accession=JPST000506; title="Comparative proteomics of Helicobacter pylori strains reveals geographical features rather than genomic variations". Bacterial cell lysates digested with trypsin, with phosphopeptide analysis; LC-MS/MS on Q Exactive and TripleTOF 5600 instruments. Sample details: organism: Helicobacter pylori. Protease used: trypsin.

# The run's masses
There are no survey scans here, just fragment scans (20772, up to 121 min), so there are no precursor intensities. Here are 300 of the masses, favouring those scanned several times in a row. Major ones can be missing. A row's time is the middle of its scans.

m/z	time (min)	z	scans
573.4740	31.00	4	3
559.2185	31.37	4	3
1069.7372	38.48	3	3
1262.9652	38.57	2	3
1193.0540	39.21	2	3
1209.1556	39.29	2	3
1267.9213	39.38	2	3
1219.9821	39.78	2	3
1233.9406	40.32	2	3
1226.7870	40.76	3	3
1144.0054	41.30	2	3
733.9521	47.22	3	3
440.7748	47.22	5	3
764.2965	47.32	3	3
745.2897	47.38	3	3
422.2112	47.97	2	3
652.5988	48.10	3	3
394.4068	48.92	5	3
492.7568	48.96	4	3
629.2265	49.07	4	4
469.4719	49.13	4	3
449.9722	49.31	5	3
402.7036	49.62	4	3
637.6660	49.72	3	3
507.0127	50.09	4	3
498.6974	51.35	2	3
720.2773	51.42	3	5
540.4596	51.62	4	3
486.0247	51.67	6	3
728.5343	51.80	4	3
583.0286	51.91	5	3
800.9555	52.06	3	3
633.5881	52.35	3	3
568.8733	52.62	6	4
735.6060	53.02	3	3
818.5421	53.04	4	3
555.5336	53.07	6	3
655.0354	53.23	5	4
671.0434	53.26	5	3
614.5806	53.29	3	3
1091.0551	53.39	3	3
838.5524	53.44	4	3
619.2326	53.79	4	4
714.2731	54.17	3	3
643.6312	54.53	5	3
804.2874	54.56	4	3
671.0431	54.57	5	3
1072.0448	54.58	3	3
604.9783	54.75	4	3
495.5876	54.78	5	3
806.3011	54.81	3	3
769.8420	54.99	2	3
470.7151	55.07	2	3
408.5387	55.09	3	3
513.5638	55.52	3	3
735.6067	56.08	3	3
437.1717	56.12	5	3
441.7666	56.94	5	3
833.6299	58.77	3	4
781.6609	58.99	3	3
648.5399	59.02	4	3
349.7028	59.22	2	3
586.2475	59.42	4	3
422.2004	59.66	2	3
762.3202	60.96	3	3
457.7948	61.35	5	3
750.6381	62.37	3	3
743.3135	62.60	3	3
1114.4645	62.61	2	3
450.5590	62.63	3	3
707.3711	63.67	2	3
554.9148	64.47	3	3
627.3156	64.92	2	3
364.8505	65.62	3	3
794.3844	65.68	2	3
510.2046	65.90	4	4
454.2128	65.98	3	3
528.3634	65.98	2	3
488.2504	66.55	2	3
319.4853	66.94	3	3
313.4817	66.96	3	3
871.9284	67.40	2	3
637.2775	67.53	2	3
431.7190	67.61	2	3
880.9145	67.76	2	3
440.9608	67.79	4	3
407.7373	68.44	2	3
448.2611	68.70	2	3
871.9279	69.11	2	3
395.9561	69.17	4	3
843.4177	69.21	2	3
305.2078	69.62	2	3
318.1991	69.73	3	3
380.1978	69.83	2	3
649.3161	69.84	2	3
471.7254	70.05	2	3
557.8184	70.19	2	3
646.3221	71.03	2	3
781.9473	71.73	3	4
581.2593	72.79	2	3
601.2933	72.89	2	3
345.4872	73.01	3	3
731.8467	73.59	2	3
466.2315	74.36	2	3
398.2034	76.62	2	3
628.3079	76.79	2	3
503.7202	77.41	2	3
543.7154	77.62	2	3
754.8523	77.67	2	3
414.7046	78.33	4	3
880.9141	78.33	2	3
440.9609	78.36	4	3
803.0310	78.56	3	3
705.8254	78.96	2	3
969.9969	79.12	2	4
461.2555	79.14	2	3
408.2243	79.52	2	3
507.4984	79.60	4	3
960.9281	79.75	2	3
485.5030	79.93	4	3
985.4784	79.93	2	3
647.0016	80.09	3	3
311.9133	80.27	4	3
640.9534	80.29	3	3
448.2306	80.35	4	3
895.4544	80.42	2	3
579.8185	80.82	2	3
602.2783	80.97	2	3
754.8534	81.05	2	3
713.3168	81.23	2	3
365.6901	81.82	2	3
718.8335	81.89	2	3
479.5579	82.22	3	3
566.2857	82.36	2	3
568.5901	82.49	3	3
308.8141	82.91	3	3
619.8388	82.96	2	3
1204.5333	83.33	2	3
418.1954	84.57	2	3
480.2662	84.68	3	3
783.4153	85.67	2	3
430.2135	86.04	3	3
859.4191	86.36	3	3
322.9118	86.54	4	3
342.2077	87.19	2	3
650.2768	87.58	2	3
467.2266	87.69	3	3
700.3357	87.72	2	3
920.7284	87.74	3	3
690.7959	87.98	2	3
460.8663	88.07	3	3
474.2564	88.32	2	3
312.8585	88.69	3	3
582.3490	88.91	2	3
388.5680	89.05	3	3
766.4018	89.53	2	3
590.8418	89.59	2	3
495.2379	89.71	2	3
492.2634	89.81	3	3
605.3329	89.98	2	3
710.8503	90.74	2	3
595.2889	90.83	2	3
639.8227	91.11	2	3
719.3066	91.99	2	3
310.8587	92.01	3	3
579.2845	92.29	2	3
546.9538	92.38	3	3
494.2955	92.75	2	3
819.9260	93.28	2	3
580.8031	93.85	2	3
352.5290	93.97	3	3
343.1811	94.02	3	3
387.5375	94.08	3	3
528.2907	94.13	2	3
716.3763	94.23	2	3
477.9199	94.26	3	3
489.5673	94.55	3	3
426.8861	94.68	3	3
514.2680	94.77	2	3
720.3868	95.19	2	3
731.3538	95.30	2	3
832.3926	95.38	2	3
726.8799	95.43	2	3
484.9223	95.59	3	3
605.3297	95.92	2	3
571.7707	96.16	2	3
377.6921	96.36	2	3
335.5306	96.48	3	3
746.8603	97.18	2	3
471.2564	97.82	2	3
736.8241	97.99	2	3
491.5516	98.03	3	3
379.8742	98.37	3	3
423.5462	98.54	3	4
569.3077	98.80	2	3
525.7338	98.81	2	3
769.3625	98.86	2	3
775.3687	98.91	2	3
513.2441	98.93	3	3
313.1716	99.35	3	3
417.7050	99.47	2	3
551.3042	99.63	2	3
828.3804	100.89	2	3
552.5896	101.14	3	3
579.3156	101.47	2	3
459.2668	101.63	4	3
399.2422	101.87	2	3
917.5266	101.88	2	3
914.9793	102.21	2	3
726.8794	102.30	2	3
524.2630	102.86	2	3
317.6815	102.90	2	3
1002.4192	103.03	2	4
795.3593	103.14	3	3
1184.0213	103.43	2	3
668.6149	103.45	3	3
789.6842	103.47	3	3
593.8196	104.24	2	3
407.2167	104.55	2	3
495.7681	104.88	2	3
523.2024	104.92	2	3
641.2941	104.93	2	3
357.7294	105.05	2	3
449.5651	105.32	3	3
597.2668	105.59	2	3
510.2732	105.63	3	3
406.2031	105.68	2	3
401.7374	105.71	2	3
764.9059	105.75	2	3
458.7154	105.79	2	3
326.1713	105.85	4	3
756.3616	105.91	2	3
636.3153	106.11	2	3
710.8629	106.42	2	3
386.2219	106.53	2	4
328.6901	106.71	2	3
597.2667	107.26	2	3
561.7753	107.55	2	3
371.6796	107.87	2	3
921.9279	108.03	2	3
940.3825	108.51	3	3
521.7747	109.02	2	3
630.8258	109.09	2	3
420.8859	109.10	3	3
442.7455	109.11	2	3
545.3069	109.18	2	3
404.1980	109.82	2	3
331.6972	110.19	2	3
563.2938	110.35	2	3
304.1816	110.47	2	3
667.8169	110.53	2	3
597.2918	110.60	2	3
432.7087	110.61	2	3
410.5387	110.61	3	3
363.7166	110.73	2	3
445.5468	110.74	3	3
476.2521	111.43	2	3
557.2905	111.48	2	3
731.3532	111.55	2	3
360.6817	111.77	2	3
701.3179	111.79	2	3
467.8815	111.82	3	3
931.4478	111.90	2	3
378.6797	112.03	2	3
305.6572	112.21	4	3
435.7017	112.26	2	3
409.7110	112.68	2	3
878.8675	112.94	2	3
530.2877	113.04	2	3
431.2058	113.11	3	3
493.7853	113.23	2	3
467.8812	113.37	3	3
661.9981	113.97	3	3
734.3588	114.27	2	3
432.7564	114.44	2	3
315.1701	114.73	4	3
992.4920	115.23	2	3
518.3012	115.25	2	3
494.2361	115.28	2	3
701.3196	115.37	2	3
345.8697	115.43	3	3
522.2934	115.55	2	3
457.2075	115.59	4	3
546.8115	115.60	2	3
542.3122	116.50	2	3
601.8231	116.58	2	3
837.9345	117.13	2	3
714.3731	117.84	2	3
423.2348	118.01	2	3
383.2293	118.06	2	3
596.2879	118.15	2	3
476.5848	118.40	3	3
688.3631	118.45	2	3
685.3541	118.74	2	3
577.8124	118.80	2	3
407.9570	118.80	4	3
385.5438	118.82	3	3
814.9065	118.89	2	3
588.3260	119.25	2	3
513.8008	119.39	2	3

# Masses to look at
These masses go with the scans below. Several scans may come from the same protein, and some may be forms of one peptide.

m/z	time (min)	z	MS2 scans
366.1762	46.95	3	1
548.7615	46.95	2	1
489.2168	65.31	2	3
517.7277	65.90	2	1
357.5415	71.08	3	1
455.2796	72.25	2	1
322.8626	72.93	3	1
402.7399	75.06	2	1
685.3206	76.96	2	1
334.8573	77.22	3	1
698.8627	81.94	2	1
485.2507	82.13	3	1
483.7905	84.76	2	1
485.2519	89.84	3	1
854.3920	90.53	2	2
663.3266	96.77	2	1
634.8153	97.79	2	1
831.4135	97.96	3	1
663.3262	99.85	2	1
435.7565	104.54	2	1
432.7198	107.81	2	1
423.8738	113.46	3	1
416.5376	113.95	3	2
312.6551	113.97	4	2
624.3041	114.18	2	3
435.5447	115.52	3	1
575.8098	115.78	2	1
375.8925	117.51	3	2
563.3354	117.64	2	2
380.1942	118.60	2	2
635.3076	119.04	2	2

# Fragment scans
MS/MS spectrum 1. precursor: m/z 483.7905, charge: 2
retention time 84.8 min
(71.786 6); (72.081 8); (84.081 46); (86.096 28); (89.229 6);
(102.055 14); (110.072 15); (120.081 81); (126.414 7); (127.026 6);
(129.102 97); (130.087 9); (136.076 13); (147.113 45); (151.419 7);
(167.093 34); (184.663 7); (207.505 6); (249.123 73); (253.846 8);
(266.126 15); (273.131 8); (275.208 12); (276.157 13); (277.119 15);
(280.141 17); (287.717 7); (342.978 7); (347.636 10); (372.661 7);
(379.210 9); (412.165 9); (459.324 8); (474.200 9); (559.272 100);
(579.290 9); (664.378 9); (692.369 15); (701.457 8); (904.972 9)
ID: H[+57.0215]ALEALKK
Assignment confidence: low
Other contenders: [+57.0215]-HALEALKK - very low
Positional isomers that this scan does not fully resolve.
Ions assigned for the leading candidate: 147.113 = y1; 275.208 = y2; 701.457 = y6; 266.126 = b2; 379.210 = b3; 579.290 = b5; 692.369 = b6; 129.102 = y1-H2O; 130.087 = y1-NH3; 167.093 = a1; 664.378 = a6; 84.081 = immonium K-NH3; 86.096 = immonium L/I; 102.055 = immonium E; 110.072 = immonium H

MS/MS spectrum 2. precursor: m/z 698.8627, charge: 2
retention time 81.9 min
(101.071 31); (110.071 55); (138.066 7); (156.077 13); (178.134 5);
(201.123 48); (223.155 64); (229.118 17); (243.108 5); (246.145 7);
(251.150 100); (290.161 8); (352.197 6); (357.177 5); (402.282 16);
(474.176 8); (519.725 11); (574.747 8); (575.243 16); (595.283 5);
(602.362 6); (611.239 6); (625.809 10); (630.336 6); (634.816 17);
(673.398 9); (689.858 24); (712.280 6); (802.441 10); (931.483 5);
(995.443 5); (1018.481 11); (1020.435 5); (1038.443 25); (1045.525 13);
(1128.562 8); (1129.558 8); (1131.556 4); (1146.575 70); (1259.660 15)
ID: HLTNEEAAEVRK
Assignment confidence: very high
Ions assigned: 402.282 = y3; 602.362 = y5; 673.398 = y6; 802.441 = y7; 931.483 = y8; 1045.525 = y9; 1146.575 = y10; 1259.660 = y11; 630.336 = y11^2; 251.150 = b2; 352.197 = b3; 595.283 = b5; 995.443 = b9; 625.809 = b11^2; 1128.562 = y10-H2O; 1129.558 = y10-NH3; 223.155 = a2; 689.858 = prec-H2O^2; 110.071 = immonium H
Probable co-eluting peptide: DIQPTQTHAC[+57.0215]SH (2+, m/z 697.81): 156.077 = y1; 229.118 = b2; 243.108 = y2; 357.177 = b3; 474.176 = y4; 611.239 = y5; 712.280 = y6; 1038.443 = y9

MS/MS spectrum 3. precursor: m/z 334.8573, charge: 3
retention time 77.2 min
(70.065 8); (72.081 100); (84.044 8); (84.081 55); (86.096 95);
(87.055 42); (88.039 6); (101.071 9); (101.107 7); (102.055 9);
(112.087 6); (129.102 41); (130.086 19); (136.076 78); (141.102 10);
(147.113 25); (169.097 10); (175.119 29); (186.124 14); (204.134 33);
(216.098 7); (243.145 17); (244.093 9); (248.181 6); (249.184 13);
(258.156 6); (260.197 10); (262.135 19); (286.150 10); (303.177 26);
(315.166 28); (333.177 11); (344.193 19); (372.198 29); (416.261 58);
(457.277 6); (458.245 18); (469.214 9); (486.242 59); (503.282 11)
ID: KNTLNVEGK
Assignment confidence: very high
Ions assigned: 147.113 = y1; 204.134 = y2; 333.177 = y3; 243.145 = b2; 344.193 = b3; 457.277 = b4; 129.102 = y1-H2O; 130.086 = y1-NH3; 186.124 = y2-H2O; 315.166 = y3-H2O; 372.198 = y7-NH3^2; 101.107 = a1; 72.081 = immonium V; 84.044 = immonium E-H2O; 84.081 = immonium K-NH3; 86.096 = immonium L/I; 87.055 = immonium N; 102.055 = immonium E

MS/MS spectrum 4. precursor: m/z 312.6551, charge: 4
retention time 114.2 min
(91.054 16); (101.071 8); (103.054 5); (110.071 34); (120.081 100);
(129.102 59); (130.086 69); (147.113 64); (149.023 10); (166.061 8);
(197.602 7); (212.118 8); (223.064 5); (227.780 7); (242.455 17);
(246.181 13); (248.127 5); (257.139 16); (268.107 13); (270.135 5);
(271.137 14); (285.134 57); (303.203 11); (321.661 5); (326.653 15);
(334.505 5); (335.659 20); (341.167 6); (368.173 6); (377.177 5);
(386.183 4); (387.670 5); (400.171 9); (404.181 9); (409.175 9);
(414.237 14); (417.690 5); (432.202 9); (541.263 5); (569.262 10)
ID: FHFHTM[+15.9949]QGVK
Assignment confidence: very high
Ions assigned: 147.113 = y1; 246.181 = y2; 303.203 = y3; 285.134 = b2; 432.202 = b3; 569.262 = b4; 335.659 = b5^2; 409.175 = b6^2; 129.102 = y1-H2O; 130.086 = y1-NH3; 414.237 = y4-NH3; 326.653 = b5-H2O^2; 400.171 = b6-H2O^2; 257.139 = a2; 541.263 = a4; 368.173 = internal-FHT-H2O; 386.183 = internal-FHT; 101.071 = immonium Q; 110.071 = immonium H; 120.081 = immonium F

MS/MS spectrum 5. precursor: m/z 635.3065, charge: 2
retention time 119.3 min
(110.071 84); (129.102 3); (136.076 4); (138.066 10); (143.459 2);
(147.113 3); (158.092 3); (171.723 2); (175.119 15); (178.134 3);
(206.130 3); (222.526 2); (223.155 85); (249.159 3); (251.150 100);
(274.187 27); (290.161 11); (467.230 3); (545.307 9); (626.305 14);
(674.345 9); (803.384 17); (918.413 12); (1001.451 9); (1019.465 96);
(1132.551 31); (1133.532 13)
Against scan 2, this peptide measures about 127.11 Da lighter. Recurring here: scan 2's b2. Shifted by that mass: that scan's y9 to 918.413 (y8 here), y10 to 1019.465 (y9 here), y11 to 1132.551 (y10 here).
ID: HLTN[+0.9840]EEAAEVR
Assignment confidence: very high
Ions assigned: 175.119 = y1; 274.187 = y2; 545.307 = y5; 674.345 = y6; 803.384 = y7; 918.413 = y8; 1019.465 = y9; 1132.551 = y10; 251.150 = b2; 467.230 = b4; 158.092 = y1-NH3; 1001.451 = y9-H2O; 223.155 = a2; 626.305 = prec-H2O^2; 110.071 = immonium H

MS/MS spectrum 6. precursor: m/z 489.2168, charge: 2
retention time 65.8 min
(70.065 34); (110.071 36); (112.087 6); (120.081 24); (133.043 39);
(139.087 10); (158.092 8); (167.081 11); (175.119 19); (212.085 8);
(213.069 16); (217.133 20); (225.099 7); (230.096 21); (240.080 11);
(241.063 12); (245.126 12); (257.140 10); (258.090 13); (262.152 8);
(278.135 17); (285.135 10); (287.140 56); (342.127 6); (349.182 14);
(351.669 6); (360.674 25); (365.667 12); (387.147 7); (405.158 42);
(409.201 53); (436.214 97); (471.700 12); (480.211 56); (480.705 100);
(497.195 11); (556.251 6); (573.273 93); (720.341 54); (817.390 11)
ID: C[+57.0215]PFHSSSR
Assignment confidence: very high
Ions assigned: 175.119 = y1; 262.152 = y2; 349.182 = y3; 436.214 = y4; 573.273 = y5; 287.140 = y5^2; 720.341 = y6; 360.674 = y6^2; 817.390 = y7; 409.201 = y7^2; 258.090 = b2; 405.158 = b3; 158.092 = y1-NH3; 245.126 = y2-NH3; 556.251 = y5-NH3; 278.135 = y5-H2O^2; 351.669 = y6-H2O^2; 240.080 = b2-H2O; 387.147 = b3-H2O; 133.043 = a1; 230.096 = a2; 480.211 = prec-H2O^2; 480.705 = prec-NH3^2; 225.099 = internal-HS; 257.140 = internal-FH-CO; 285.135 = internal-FH; 70.065 = immonium P; 110.071 = immonium H; 112.087 = immonium R-NH3; 120.081 = immonium F

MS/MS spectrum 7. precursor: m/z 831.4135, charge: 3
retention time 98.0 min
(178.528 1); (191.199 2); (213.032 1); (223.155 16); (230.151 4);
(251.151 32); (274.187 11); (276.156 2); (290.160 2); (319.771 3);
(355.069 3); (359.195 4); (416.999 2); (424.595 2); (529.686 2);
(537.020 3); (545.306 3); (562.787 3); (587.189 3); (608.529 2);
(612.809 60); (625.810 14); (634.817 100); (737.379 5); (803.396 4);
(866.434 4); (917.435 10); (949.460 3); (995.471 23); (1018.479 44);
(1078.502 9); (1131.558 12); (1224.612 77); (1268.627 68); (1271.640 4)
ID: FHFETM[+15.9949]QGVKHLTNEEAAEVR selected as M+3
Assignment confidence: high
Ions assigned: 274.187 = y2; 545.306 = y5; 803.396 = y7; 917.435 = y8; 1018.479 = y9; 1131.558 = y10; 1268.627 = y11; 634.817 = y11^2; 625.810 = y11-H2O^2; 223.155 = internal-HL-CO; 251.151 = internal-HL

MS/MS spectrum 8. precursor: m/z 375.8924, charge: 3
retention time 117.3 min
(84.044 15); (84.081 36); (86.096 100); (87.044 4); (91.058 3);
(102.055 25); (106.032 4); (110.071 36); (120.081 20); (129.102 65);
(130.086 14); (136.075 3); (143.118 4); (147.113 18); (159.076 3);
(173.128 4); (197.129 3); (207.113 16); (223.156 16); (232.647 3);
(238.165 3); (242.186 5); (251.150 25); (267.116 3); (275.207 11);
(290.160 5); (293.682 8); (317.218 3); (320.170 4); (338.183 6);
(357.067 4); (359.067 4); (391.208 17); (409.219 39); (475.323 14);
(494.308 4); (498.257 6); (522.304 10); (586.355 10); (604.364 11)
ID: HISAIESLKK
Assignment confidence: very high
Ions assigned: 147.113 = y1; 275.207 = y2; 475.323 = y4; 238.165 = y4^2; 604.364 = y5; 251.150 = b2; 338.183 = b3; 409.219 = b4; 522.304 = b5; 129.102 = y1-H2O; 130.086 = y1-NH3; 586.355 = y5-H2O; 293.682 = y5-H2O^2; 320.170 = b3-H2O; 391.208 = b4-H2O; 223.156 = a2; 494.308 = a5; 159.076 = internal-SA; 242.186 = internal-LK; 84.044 = immonium E-H2O; 84.081 = immonium K-NH3; 86.096 = immonium L/I; 102.055 = immonium E; 110.071 = immonium H

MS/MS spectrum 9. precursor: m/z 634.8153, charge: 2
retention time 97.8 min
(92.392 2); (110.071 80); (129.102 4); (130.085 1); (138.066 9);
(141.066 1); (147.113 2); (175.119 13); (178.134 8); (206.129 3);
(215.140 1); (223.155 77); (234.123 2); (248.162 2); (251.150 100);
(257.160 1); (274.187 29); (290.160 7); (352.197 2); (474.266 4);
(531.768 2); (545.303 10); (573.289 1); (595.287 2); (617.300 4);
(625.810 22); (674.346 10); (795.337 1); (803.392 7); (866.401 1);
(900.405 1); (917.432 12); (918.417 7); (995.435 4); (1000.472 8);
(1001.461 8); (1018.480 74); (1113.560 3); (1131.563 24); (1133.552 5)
Against scan 5, this peptide measures about 0.98 Da lighter. Shared peaks include that scan's b2, y1, y2, y5, y6 and y7. Moved by the same mass: that scan's y8 to 917.432, y9 to 1018.480, y10 to 1131.563.
ID: HLTNEEAAEVR
Assignment confidence: very high
Ions assigned: 175.119 = y1; 274.187 = y2; 474.266 = y4; 545.303 = y5; 674.346 = y6; 803.392 = y7; 917.432 = y8; 1018.480 = y9; 1131.563 = y10; 251.150 = b2; 352.197 = b3; 595.287 = b5; 866.401 = b8; 995.435 = b9; 257.160 = y2-NH3; 900.405 = y8-NH3; 1000.472 = y9-H2O; 1001.461 = y9-NH3; 1113.560 = y10-H2O; 223.155 = a2; 625.810 = prec-H2O^2; 215.140 = internal-LT; 110.071 = immonium H

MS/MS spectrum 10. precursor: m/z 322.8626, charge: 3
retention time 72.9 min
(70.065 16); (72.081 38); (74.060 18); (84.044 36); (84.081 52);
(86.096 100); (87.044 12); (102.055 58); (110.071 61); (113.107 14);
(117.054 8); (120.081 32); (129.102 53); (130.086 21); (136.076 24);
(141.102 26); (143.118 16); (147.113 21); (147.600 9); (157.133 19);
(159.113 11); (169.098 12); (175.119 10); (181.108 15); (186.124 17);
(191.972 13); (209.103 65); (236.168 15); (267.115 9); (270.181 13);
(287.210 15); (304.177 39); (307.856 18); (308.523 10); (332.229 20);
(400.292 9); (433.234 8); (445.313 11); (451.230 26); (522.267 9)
ID: HALEALK[+57.0215]K
Assignment confidence: high
Ions assigned: 147.113 = y1; 74.060 = y1^2; 332.229 = y2; 445.313 = y3; 209.103 = b2; 451.230 = b4; 522.267 = b5; 129.102 = y1-H2O; 130.086 = y1-NH3; 304.177 = b3-H2O; 181.108 = a2; 84.044 = immonium E-H2O; 84.081 = immonium K-NH3; 86.096 = immonium L/I; 102.055 = immonium E; 110.071 = immonium H

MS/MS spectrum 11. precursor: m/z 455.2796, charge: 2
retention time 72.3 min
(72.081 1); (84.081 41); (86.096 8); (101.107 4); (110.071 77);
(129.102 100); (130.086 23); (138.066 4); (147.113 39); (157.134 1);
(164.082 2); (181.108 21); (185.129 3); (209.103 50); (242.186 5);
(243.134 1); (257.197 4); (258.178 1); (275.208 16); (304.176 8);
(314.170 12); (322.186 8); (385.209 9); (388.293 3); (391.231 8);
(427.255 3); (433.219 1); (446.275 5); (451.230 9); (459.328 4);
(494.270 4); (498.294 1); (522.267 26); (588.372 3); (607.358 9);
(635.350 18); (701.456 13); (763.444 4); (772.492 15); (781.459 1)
Against scan 10, this peptide measures about 57.02 Da lighter. The peaks in common include that scan's b2, b4, b5 and y1. Shifted by that mass: scan 10's y2 to 275.208, y3 to 388.293.
ID: HALEALKK
Assignment confidence: very high
Ions assigned: 147.113 = y1; 275.208 = y2; 388.293 = y3; 459.328 = y4; 588.372 = y5; 701.456 = y6; 772.492 = y7; 209.103 = b2; 322.186 = b3; 451.230 = b4; 522.267 = b5; 635.350 = b6; 763.444 = b7; 129.102 = y1-H2O; 130.086 = y1-NH3; 257.197 = y2-H2O; 258.178 = y2-NH3; 304.176 = b3-H2O; 433.219 = b4-H2O; 181.108 = a2; 494.270 = a5; 607.358 = a6; 446.275 = prec-H2O^2; 157.134 = internal-AL-CO; 185.129 = internal-AL; 242.186 = internal-LK; 243.134 = internal-LE; 314.170 = internal-ALE; 385.209 = internal-ALEA; 427.255 = internal-LEAL; 84.081 = immonium K-NH3; 86.096 = immonium L/I; 101.107 = immonium K; 110.071 = immonium H

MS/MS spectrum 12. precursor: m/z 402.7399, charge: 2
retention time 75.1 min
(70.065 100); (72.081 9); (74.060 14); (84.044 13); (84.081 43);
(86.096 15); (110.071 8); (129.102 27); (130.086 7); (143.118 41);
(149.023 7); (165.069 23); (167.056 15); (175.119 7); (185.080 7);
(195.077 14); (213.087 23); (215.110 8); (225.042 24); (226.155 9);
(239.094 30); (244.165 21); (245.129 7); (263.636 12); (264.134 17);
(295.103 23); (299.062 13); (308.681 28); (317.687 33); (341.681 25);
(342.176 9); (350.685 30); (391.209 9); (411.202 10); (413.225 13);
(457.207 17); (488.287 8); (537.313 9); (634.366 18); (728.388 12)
ID: GIPKSFR
Assignment confidence: low
Ions assigned: 175.119 = y1; 537.313 = y4; 634.366 = y5; 317.687 = y5^2; 391.209 = y3-H2O; 308.681 = y5-H2O^2; 143.118 = a2; 70.065 = immonium P; 84.081 = immonium K-NH3; 86.096 = immonium L/I

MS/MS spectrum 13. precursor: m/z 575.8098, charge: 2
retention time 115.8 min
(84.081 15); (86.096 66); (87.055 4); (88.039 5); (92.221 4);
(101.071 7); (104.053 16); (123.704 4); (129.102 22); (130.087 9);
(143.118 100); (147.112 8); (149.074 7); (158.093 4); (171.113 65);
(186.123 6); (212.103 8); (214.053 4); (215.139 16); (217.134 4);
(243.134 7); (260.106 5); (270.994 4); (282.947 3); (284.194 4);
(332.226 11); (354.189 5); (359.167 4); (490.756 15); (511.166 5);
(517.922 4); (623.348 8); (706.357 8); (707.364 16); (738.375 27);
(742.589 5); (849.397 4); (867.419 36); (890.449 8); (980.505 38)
ID: AVLEDYQGKK
Assignment confidence: very high
Ions assigned: 147.112 = y1; 332.226 = y3; 623.348 = y5; 738.375 = y6; 867.419 = y7; 980.505 = y8; 490.756 = y8^2; 171.113 = b2; 284.194 = b3; 129.102 = y1-H2O; 130.087 = y1-NH3; 849.397 = y7-H2O; 143.118 = a2; 186.123 = internal-GK; 215.139 = internal-LE-CO; 243.134 = internal-LE; 84.081 = immonium K-NH3; 86.096 = immonium L/I; 88.039 = immonium D; 101.071 = immonium Q

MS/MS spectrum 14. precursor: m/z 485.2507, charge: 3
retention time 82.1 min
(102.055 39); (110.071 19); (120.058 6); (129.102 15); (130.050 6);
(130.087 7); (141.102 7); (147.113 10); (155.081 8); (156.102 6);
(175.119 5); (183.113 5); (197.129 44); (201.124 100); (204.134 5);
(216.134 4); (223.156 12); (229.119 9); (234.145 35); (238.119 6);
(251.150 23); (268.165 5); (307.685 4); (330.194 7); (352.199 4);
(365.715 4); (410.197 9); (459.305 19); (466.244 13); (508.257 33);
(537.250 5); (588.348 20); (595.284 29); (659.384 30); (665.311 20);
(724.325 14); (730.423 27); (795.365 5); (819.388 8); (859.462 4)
ID: HLTNEEAAE[+57.0215]VRK
Assignment confidence: low
Ions assigned: 147.113 = y1; 588.348 = y4; 659.384 = y5; 330.194 = y5^2; 730.423 = y6; 365.715 = y6^2; 859.462 = y7; 251.150 = b2; 352.199 = b3; 466.244 = b4; 595.284 = b5; 724.325 = b6; 795.365 = b7; 129.102 = y1-H2O; 130.087 = y1-NH3; 223.156 = a2; 102.055 = immonium E; 110.071 = immonium H

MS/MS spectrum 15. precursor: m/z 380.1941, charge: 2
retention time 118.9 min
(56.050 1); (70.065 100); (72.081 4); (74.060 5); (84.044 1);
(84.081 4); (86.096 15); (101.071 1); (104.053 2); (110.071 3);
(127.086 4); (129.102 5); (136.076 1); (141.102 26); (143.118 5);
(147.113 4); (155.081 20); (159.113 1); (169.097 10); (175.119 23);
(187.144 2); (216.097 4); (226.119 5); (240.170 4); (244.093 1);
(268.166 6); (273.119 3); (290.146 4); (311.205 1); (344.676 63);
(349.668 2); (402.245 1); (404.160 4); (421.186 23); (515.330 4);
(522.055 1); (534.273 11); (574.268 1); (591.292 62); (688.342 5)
ID: APGIMDR
Assignment confidence: very high
Ions assigned: 175.119 = y1; 290.146 = y2; 421.186 = y3; 534.273 = y4; 591.292 = y5; 688.342 = y6; 344.676 = y6^2; 169.097 = b2; 226.119 = b3; 273.119 = y2-NH3; 404.160 = y3-NH3; 574.268 = y5-NH3; 141.102 = a2; 127.086 = internal-PG-CO; 155.081 = internal-PG; 268.166 = internal-PGI; 70.065 = immonium P; 86.096 = immonium L/I; 104.053 = immonium M

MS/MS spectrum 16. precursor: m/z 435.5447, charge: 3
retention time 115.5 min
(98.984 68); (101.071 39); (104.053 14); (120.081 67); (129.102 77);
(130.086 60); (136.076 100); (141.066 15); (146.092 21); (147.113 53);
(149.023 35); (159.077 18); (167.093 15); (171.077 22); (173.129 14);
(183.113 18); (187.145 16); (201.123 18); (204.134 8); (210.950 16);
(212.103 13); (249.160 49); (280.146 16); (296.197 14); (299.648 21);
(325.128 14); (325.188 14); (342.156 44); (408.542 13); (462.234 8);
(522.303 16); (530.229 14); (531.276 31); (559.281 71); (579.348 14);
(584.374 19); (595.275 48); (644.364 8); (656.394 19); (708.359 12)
ID: FH[+57.0215]FHTM[+15.9949]QGVK
Assignment confidence: very low
Other contenders: [+57.0215]-FHFHTM[+15.9949]QGVK - very low
Positional isomers that this scan does not fully resolve.
Ions assigned for the leading candidate: 147.113 = y1; 342.156 = b2; 530.229 = b8^2; 129.102 = y1-H2O; 130.086 = y1-NH3; 101.071 = immonium Q; 104.053 = immonium M; 120.081 = immonium F

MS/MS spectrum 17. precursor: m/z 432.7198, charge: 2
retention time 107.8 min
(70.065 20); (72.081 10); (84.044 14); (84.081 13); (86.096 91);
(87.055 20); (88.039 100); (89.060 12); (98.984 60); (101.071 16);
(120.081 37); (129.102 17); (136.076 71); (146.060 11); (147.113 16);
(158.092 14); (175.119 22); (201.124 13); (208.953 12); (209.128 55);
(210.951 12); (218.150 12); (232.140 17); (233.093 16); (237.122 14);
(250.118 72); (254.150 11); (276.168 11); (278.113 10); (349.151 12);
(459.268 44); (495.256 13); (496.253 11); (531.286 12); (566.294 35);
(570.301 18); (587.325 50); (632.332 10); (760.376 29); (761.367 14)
ID: NYQNLGR
Assignment confidence: high
Ions assigned: 175.119 = y1; 232.140 = y2; 459.268 = y4; 587.325 = y5; 278.113 = b2; 158.092 = y1-NH3; 570.301 = y5-NH3; 87.055 = a1; 250.118 = a2; 84.044 = immonium Q-NH3; 86.096 = immonium L/I; 101.071 = immonium Q; 136.076 = immonium Y

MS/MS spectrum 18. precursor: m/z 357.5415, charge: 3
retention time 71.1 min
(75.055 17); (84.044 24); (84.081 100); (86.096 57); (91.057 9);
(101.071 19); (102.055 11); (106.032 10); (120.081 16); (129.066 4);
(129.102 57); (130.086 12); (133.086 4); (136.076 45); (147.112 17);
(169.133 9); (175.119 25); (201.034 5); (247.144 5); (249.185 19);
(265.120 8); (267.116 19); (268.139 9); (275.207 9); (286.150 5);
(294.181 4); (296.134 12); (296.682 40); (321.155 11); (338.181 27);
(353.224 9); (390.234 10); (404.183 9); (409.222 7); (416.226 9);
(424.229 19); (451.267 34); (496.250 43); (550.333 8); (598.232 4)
ID: TH[+57.0215]KPVIYR
Assignment confidence: moderate
Other contenders: [+57.0215]-THKPVIYR - very low
Positional isomers that this scan does not fully resolve.
Ions assigned for the leading candidate: 175.119 = y1; 338.181 = y2; 451.267 = y3; 550.333 = y4; 296.134 = b2; 424.229 = b3; 321.155 = y2-NH3; 268.139 = a2; 84.081 = immonium K-NH3; 86.096 = immonium L/I; 136.076 = immonium Y

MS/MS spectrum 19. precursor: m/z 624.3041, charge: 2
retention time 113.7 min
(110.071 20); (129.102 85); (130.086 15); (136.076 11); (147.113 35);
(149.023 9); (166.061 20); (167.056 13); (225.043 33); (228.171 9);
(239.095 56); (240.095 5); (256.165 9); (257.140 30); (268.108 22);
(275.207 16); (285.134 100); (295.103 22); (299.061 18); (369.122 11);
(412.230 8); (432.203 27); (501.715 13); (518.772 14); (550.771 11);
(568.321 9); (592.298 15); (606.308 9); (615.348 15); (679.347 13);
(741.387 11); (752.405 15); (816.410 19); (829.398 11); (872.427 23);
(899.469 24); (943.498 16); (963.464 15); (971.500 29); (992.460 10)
Same neutral mass as scan 4, at another charge. Shared peaks include scan 4's b2, b3 and y1.
ID: FHFHTM[+15.9949]QGVK
Assignment confidence: very high
Ions assigned: 147.113 = y1; 679.347 = y6; 816.410 = y7; 963.464 = y8; 550.771 = y9^2; 285.134 = b2; 432.203 = b3; 501.715 = b8^2; 129.102 = y1-H2O; 130.086 = y1-NH3; 228.171 = y2-H2O; 615.348 = y6-CH4SO; 752.405 = y7-CH4SO; 899.469 = y8-CH4SO; 518.772 = y9-CH4SO^2; 257.140 = a2; 110.071 = immonium H

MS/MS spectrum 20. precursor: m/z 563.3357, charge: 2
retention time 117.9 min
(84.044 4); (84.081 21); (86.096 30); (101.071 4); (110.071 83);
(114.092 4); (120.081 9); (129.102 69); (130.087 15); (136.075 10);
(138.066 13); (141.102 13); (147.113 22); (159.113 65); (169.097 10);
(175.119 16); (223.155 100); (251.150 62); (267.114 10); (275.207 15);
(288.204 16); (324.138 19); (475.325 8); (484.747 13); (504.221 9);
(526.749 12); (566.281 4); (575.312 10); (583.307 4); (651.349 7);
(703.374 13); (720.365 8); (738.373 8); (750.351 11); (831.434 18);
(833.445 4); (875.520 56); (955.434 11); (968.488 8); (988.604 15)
Same neutral mass as scan 8, at another charge. Recurring here: scan 8's b2, y1, y2 and y4.
ID: HISAIESLKK
Assignment confidence: very high
Ions assigned: 147.113 = y1; 275.207 = y2; 475.325 = y4; 875.520 = y8; 988.604 = y9; 251.150 = b2; 651.349 = b6; 738.373 = b7; 129.102 = y1-H2O; 130.087 = y1-NH3; 720.365 = b7-H2O; 833.445 = b8-H2O; 223.155 = a2; 84.044 = immonium E-H2O; 84.081 = immonium K-NH3; 86.096 = immonium L/I; 110.071 = immonium H

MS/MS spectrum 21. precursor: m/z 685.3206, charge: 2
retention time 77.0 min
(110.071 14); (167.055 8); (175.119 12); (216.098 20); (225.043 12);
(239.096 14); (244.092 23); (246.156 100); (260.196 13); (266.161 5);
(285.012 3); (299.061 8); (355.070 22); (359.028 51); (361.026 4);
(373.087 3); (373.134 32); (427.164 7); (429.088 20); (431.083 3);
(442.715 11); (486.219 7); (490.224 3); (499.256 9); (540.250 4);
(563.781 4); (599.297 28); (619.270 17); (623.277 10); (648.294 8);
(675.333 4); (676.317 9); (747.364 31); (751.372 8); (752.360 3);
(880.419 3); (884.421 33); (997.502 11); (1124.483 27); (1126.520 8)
ID: [+57.0215]-DAELHKEEDAR
Assignment confidence: moderate
Other contenders: D[+57.0215]AELHKEEDAR - very low
Positional isomers that this scan does not fully resolve.
Ions assigned for the leading candidate: 175.119 = y1; 246.156 = y2; 490.224 = y4; 619.270 = y5; 747.364 = y6; 884.421 = y7; 442.715 = y7^2; 997.502 = y8; 499.256 = y8^2; 563.781 = y9^2; 599.297 = y10^2; 244.092 = b2; 373.134 = b3; 486.219 = b4; 623.277 = b5; 751.372 = b6; 880.419 = b7; 1124.483 = b9; 216.098 = a2; 676.317 = prec-H2O^2; 266.161 = internal-HK; 110.071 = immonium H

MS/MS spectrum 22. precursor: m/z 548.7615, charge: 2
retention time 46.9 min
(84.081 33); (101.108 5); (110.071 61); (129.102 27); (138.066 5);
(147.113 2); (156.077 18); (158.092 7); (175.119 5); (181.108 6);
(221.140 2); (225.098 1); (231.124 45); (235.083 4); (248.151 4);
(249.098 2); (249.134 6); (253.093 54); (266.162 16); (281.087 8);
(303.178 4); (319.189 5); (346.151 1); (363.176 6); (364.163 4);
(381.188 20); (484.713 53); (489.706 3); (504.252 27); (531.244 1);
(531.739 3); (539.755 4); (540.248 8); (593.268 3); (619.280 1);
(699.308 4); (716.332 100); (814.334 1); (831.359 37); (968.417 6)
ID: KHDPDSNQR
Assignment confidence: very high
Ions assigned: 175.119 = y1; 303.178 = y2; 504.252 = y4; 619.280 = y5; 716.332 = y6; 831.359 = y7; 968.417 = y8; 484.713 = y8^2; 266.162 = b2; 381.188 = b3; 593.268 = b5; 158.092 = y1-NH3; 699.308 = y6-NH3; 814.334 = y7-NH3; 248.151 = b2-H2O; 249.134 = b2-NH3; 363.176 = b3-H2O; 364.163 = b3-NH3; 101.108 = a1; 539.755 = prec-H2O^2; 540.248 = prec-NH3^2; 225.098 = internal-HD-CO; 253.093 = internal-HD; 84.081 = immonium K-NH3; 110.071 = immonium H

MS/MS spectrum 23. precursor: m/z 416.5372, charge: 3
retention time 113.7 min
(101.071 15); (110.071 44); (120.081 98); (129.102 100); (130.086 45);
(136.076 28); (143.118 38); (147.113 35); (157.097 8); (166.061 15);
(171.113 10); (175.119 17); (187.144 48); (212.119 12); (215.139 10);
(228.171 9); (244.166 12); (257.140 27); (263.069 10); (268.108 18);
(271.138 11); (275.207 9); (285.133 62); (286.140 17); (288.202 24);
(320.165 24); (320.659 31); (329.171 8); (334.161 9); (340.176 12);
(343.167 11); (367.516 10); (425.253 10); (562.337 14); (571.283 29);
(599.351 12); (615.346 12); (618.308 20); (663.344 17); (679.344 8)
The same neutral mass as scan 19, in a different charge state and at about the same time. Recurring here: scan 19's b2, y1 and y6.
ID: FHFHTM[+15.9949]QGVK
Assignment confidence: high
Ions assigned: 147.113 = y1; 679.344 = y6; 340.176 = y6^2; 367.516 = y9^3; 285.133 = b2; 129.102 = y1-H2O; 130.086 = y1-NH3; 228.171 = y2-H2O; 615.346 = y6-CH4SO; 257.140 = a2; 101.071 = immonium Q; 110.071 = immonium H; 120.081 = immonium F

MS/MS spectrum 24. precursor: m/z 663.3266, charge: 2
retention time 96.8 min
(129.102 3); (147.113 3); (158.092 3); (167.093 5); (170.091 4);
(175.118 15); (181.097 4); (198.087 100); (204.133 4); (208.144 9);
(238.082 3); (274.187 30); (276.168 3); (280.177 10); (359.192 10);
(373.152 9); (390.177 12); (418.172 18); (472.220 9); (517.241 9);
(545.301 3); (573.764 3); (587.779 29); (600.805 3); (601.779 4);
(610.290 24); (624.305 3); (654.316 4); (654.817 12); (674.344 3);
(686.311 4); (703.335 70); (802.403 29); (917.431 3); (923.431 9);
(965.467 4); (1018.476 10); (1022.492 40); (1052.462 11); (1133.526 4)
Relative to scan 9, the neutral mass is about 57.02 Da heavier. Recurring here: scan 9's y1, y2, y5, y6, y8 and y9. Shifted by that mass: scan 9's b9 to 1052.462.
ID: [+57.0215]-HLTNEEAAEVR
Assignment confidence: low
Other contenders: H[+57.0215]LTNEEAAEVR - very low
Positional isomers that this scan does not fully resolve.
Ions assigned for the leading candidate: 175.118 = y1; 274.187 = y2; 545.301 = y5; 674.344 = y6; 917.431 = y8; 1018.476 = y9; 1052.462 = b9; 158.092 = y1-NH3; 1133.526 = b10-H2O; 167.093 = a1; 280.177 = a2; 654.316 = prec-H2O^2; 654.817 = prec-NH3^2

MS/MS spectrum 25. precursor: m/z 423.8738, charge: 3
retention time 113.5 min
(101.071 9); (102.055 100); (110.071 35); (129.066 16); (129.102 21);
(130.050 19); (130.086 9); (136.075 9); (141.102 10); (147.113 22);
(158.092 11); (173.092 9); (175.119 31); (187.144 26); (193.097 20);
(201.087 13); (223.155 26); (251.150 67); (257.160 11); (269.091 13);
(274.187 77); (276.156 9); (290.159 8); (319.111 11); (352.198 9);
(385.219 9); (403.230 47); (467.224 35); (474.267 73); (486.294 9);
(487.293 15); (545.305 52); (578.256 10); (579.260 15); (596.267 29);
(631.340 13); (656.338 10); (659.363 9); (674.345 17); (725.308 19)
The same neutral mass as scan 5, in a different charge state, but 6 min earlier. Recurring here: that scan's b2, b4, y1, y2, y5 and y6.
ID: HLTN[+0.9840]EEAAEVR
Assignment confidence: very high
Ions assigned: 175.119 = y1; 274.187 = y2; 403.230 = y3; 474.267 = y4; 545.305 = y5; 674.345 = y6; 251.150 = b2; 352.198 = b3; 467.224 = b4; 596.267 = b5; 725.308 = b6; 158.092 = y1-NH3; 257.160 = y2-NH3; 385.219 = y3-H2O; 656.338 = y6-H2O; 578.256 = b5-H2O; 223.155 = a2; 173.092 = internal-EA-CO; 201.087 = internal-EA; 102.055 = immonium E; 110.071 = immonium H

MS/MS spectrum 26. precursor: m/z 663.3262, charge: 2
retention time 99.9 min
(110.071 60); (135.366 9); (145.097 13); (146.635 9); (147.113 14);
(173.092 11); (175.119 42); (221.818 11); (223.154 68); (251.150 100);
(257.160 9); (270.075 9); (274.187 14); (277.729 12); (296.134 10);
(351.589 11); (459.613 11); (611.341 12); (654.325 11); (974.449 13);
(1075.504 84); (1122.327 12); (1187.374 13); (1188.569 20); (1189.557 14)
ID: HLTNEEAAE[+57.0215]VR
Assignment confidence: very low
Other contenders: HLTNE[+57.0215]EAAEVR - very low; HLTNEE[+57.0215]AAEVR - very low
Positional isomers that this scan does not fully resolve.
Ions assigned for the leading candidate: 175.119 = y1; 274.187 = y2; 974.449 = y8; 1075.504 = y9; 251.150 = b2; 257.160 = y2-NH3; 223.154 = a2; 654.325 = prec-H2O^2; 110.071 = immonium H

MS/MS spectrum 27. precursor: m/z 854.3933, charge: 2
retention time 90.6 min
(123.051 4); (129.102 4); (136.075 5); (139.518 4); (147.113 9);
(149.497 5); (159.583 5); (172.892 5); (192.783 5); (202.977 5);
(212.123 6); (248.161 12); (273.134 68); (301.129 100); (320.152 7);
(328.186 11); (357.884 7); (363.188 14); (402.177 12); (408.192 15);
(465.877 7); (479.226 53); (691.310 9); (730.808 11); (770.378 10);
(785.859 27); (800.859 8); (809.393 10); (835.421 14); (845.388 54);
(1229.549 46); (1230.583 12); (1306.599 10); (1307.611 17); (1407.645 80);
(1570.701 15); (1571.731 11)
ID: HYTSAGVREPDSC[+57.0215]TK
Assignment confidence: high
Ions assigned: 147.113 = y1; 248.161 = y2; 408.192 = y3; 1306.599 = y12; 1407.645 = y13; 1570.701 = y14; 785.859 = y14^2; 301.129 = b2; 402.177 = b3; 730.808 = b13^2; 129.102 = y1-H2O; 273.134 = a2; 845.388 = prec-H2O^2; 136.075 = immonium Y

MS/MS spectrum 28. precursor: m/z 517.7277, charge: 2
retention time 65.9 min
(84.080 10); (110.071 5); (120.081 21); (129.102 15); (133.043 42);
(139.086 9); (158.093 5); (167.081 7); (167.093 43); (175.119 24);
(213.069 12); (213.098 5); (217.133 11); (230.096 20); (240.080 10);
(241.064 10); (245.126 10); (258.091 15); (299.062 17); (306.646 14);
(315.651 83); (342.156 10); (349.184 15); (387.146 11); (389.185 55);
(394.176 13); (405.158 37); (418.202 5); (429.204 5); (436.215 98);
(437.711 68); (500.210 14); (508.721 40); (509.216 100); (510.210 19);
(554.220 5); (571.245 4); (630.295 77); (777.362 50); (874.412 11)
Relative to scan 6, the neutral mass is about 57.02 Da heavier. The peaks in common include that scan's b2, b3, y1, y3 and y4. Moved by the same mass, divided by the ion's charge: that scan's y5 to 630.295, y5^2 to 315.651, y6 to 777.362, y6^2 to 389.185, y7 to 874.412.
ID: C[+57.0215]PFH[+57.0215]SSSR
Assignment confidence: high
Ions assigned: 175.119 = y1; 349.184 = y3; 436.215 = y4; 630.295 = y5; 315.651 = y5^2; 777.362 = y6; 389.185 = y6^2; 874.412 = y7; 437.711 = y7^2; 258.091 = b2; 405.158 = b3; 158.093 = y1-NH3; 245.126 = y2-NH3; 418.202 = y4-H2O; 306.646 = y5-H2O^2; 240.080 = b2-H2O; 387.146 = b3-H2O; 133.043 = a1; 230.096 = a2; 508.721 = prec-H2O^2; 509.216 = prec-NH3^2; 342.156 = internal-FH[+57.0215]; 110.071 = immonium H; 120.081 = immonium F

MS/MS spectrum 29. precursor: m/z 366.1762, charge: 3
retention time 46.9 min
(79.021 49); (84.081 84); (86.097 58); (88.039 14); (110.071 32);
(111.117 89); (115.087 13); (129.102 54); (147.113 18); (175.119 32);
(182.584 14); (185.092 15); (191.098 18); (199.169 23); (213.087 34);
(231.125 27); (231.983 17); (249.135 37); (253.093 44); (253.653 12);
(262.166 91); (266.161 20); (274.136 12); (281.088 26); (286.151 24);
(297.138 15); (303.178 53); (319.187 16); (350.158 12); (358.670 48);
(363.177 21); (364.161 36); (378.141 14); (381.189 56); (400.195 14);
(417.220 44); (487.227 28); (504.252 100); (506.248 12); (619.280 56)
Same neutral mass as scan 22, in a different charge state and at about the same time. The peaks in common include scan 22's b2, b3, y1, y2, y4 and y5.
ID: KHDPDSNQR
Assignment confidence: very high
Ions assigned: 175.119 = y1; 303.178 = y2; 417.220 = y3; 504.252 = y4; 619.280 = y5; 358.670 = y6^2; 266.161 = b2; 381.189 = b3; 191.098 = b3^2; 297.138 = b5^2; 286.151 = y2-NH3; 400.195 = y3-NH3; 487.227 = y4-NH3; 350.158 = y6-NH3^2; 249.135 = b2-NH3; 363.177 = b3-H2O; 364.161 = b3-NH3; 182.584 = b3-NH3^2; 185.092 = internal-DP-CO; 213.087 = internal-DP; 253.093 = internal-HD; 84.081 = immonium K-NH3; 88.039 = immonium D; 110.071 = immonium H

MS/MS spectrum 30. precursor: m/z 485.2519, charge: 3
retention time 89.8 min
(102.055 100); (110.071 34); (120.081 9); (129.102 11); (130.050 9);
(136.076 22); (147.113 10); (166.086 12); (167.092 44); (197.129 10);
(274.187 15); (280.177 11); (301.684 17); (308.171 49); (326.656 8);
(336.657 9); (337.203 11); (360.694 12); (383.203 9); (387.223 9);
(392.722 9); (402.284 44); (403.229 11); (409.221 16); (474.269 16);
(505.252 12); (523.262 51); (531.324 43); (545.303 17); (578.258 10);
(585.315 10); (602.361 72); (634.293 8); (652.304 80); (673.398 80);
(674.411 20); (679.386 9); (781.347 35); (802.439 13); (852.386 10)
Relative to scan 2, the neutral mass is about 57.02 Da heavier. The peaks in common include that scan's y3, y5, y6 and y7. Moved by the same mass: scan 2's b2 to 308.171, b3 to 409.221, b5 to 652.304.
ID: [+57.0215]-HLTNEEAAEVRK
Assignment confidence: low
Other contenders: H[+57.0215]LTNEEAAEVRK - very low
Positional isomers that this scan does not fully resolve.
Ions assigned for the leading candidate: 147.113 = y1; 402.284 = y3; 531.324 = y4; 602.361 = y5; 301.684 = y5^2; 673.398 = y6; 337.203 = y6^2; 802.439 = y7; 308.171 = b2; 409.221 = b3; 523.262 = b4; 652.304 = b5; 326.656 = b5^2; 781.347 = b6; 852.386 = b7; 129.102 = y1-H2O; 392.722 = y7-H2O^2; 505.252 = b4-H2O; 634.293 = b5-H2O; 167.092 = a1; 280.177 = a2; 102.055 = immonium E; 110.071 = immonium H

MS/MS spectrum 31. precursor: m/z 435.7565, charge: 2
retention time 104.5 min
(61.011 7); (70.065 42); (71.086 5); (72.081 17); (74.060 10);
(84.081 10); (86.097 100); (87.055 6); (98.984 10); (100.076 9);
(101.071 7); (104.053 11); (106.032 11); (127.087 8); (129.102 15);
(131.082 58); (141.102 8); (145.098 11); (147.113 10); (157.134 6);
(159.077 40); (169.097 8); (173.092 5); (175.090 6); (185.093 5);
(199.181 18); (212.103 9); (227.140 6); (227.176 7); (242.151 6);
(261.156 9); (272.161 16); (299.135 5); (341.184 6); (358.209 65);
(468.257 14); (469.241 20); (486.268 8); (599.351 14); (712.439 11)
ID: SALIQPNK
Assignment confidence: low
Other contenders: SALLQPNK - low
Mass alone cannot separate the I and L versions.
Ions assigned for the leading candidate: 147.113 = y1; 261.156 = y2; 358.209 = y3; 486.268 = y4; 599.351 = y5; 712.439 = y6; 159.077 = b2; 272.161 = b3; 129.102 = y1-H2O; 341.184 = y3-NH3; 468.257 = y4-H2O; 469.241 = y4-NH3; 131.082 = a2; 199.181 = internal-LI-CO; 212.103 = internal-PN; 227.176 = internal-LI; 242.151 = internal-IQ; 70.065 = immonium P; 84.081 = immonium K-NH3; 86.097 = immonium L/I; 87.055 = immonium N; 101.071 = immonium Q

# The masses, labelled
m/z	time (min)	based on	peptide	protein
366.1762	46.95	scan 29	KHDPDSNQR	a variant or close relative of katA
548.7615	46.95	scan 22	KHDPDSNQR	a variant or close relative of katA
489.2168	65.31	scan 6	C[+57.0215]PFHSSSR	katA
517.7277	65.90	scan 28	C[+57.0215]PFH[+57.0215]SSSR	katA
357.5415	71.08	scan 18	TH[+57.0215]KPVIYR (uncertain)	ileS, if the peptide is right
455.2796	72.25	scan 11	HALEALKK	2-oxoglutarate-acceptor oxidoreductase subunitOorC (A0AAD1DCR5)
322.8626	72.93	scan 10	HALEALK[+57.0215]K	2-oxoglutarate-acceptor oxidoreductase subunitOorC (A0AAD1DCR5)
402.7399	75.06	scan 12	GIPKSFR (only a guess)	katA, if the peptide is right
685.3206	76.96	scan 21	[+57.0215]-DAELHKEEDAR (site uncertain)	a variant or close relative of dnaK
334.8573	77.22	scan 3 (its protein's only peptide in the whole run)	KNTLNVEGK	Lipoprotein (A0A7K1NZ10) (rests on one peptide)
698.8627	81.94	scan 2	HLTNEEAAEVRK	katA
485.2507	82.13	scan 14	HLTNEEAAE[+57.0215]VRK (only a guess)	katA, if the peptide is right
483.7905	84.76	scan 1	H[+57.0215]ALEALKK (only a guess)	2-oxoglutarate-acceptor oxidoreductase subunitOorC (A0AAD1DCR5), if the peptide is right
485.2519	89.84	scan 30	[+57.0215]-HLTNEEAAEVRK (uncertain)	katA, if the peptide is right
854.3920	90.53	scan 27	HYTSAGVREPDSC[+57.0215]TK	a variant or close relative of Alginate lyase (A0A2A6YM26)
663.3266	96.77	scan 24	[+57.0215]-HLTNEEAAEVR (uncertain)	katA, if the peptide is right
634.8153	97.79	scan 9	HLTNEEAAEVR	katA
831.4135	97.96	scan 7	FHFETM[+15.9949]QGVKHLTNEEAAEVR selected as M+3	katA
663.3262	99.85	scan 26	HLTNEEAAE[+57.0215]VR (only a guess)	katA, if the peptide is right
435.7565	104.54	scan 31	SALIQPNK (I or L uncertain)	DNA 3'-5' helicase (A0AAW9KQM0)
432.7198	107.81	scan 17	NYQNLGR	DNA 3'-5' helicase (A0AAW9KQM0)
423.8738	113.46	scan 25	HLTN[+0.9840]EEAAEVR	katA
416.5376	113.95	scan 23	FHFHTM[+15.9949]QGVK	a variant or close relative of katA
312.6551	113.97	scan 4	FHFHTM[+15.9949]QGVK	a variant or close relative of katA
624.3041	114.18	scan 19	FHFHTM[+15.9949]QGVK	a variant or close relative of katA
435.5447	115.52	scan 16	FH[+57.0215]FHTM[+15.9949]QGVK (only a guess)	a variant or close relative of katA, if the peptide is right
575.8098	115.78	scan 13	AVLEDYQGKK	a variant or close relative of ileS
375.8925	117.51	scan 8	HISAIESLKK	a variant or close relative of Sodium:calcium antiporter (A0AAE5NY92)
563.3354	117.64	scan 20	HISAIESLKK	a variant or close relative of Sodium:calcium antiporter (A0AAE5NY92)
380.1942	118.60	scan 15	APGIMDR	atpA
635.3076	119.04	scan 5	HLTN[+0.9840]EEAAEVR	katA

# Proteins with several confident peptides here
- Scans 2, 4, 5, 6, 7, 9, 19, 22, 23, 25, 28 and 29: 6 peptides of Catalase (katA, Q9ZKX5) or of its close relatives. Scans 12, 14, 16, 24, 26 and 30 may belong here too.
- Scans 17 and 31: 2 peptides of DNA 3'-5' helicase (RGC63_05205, A0AAW9KQM0). These scans cover residues 425-432 and 560-566 of its 675 residues.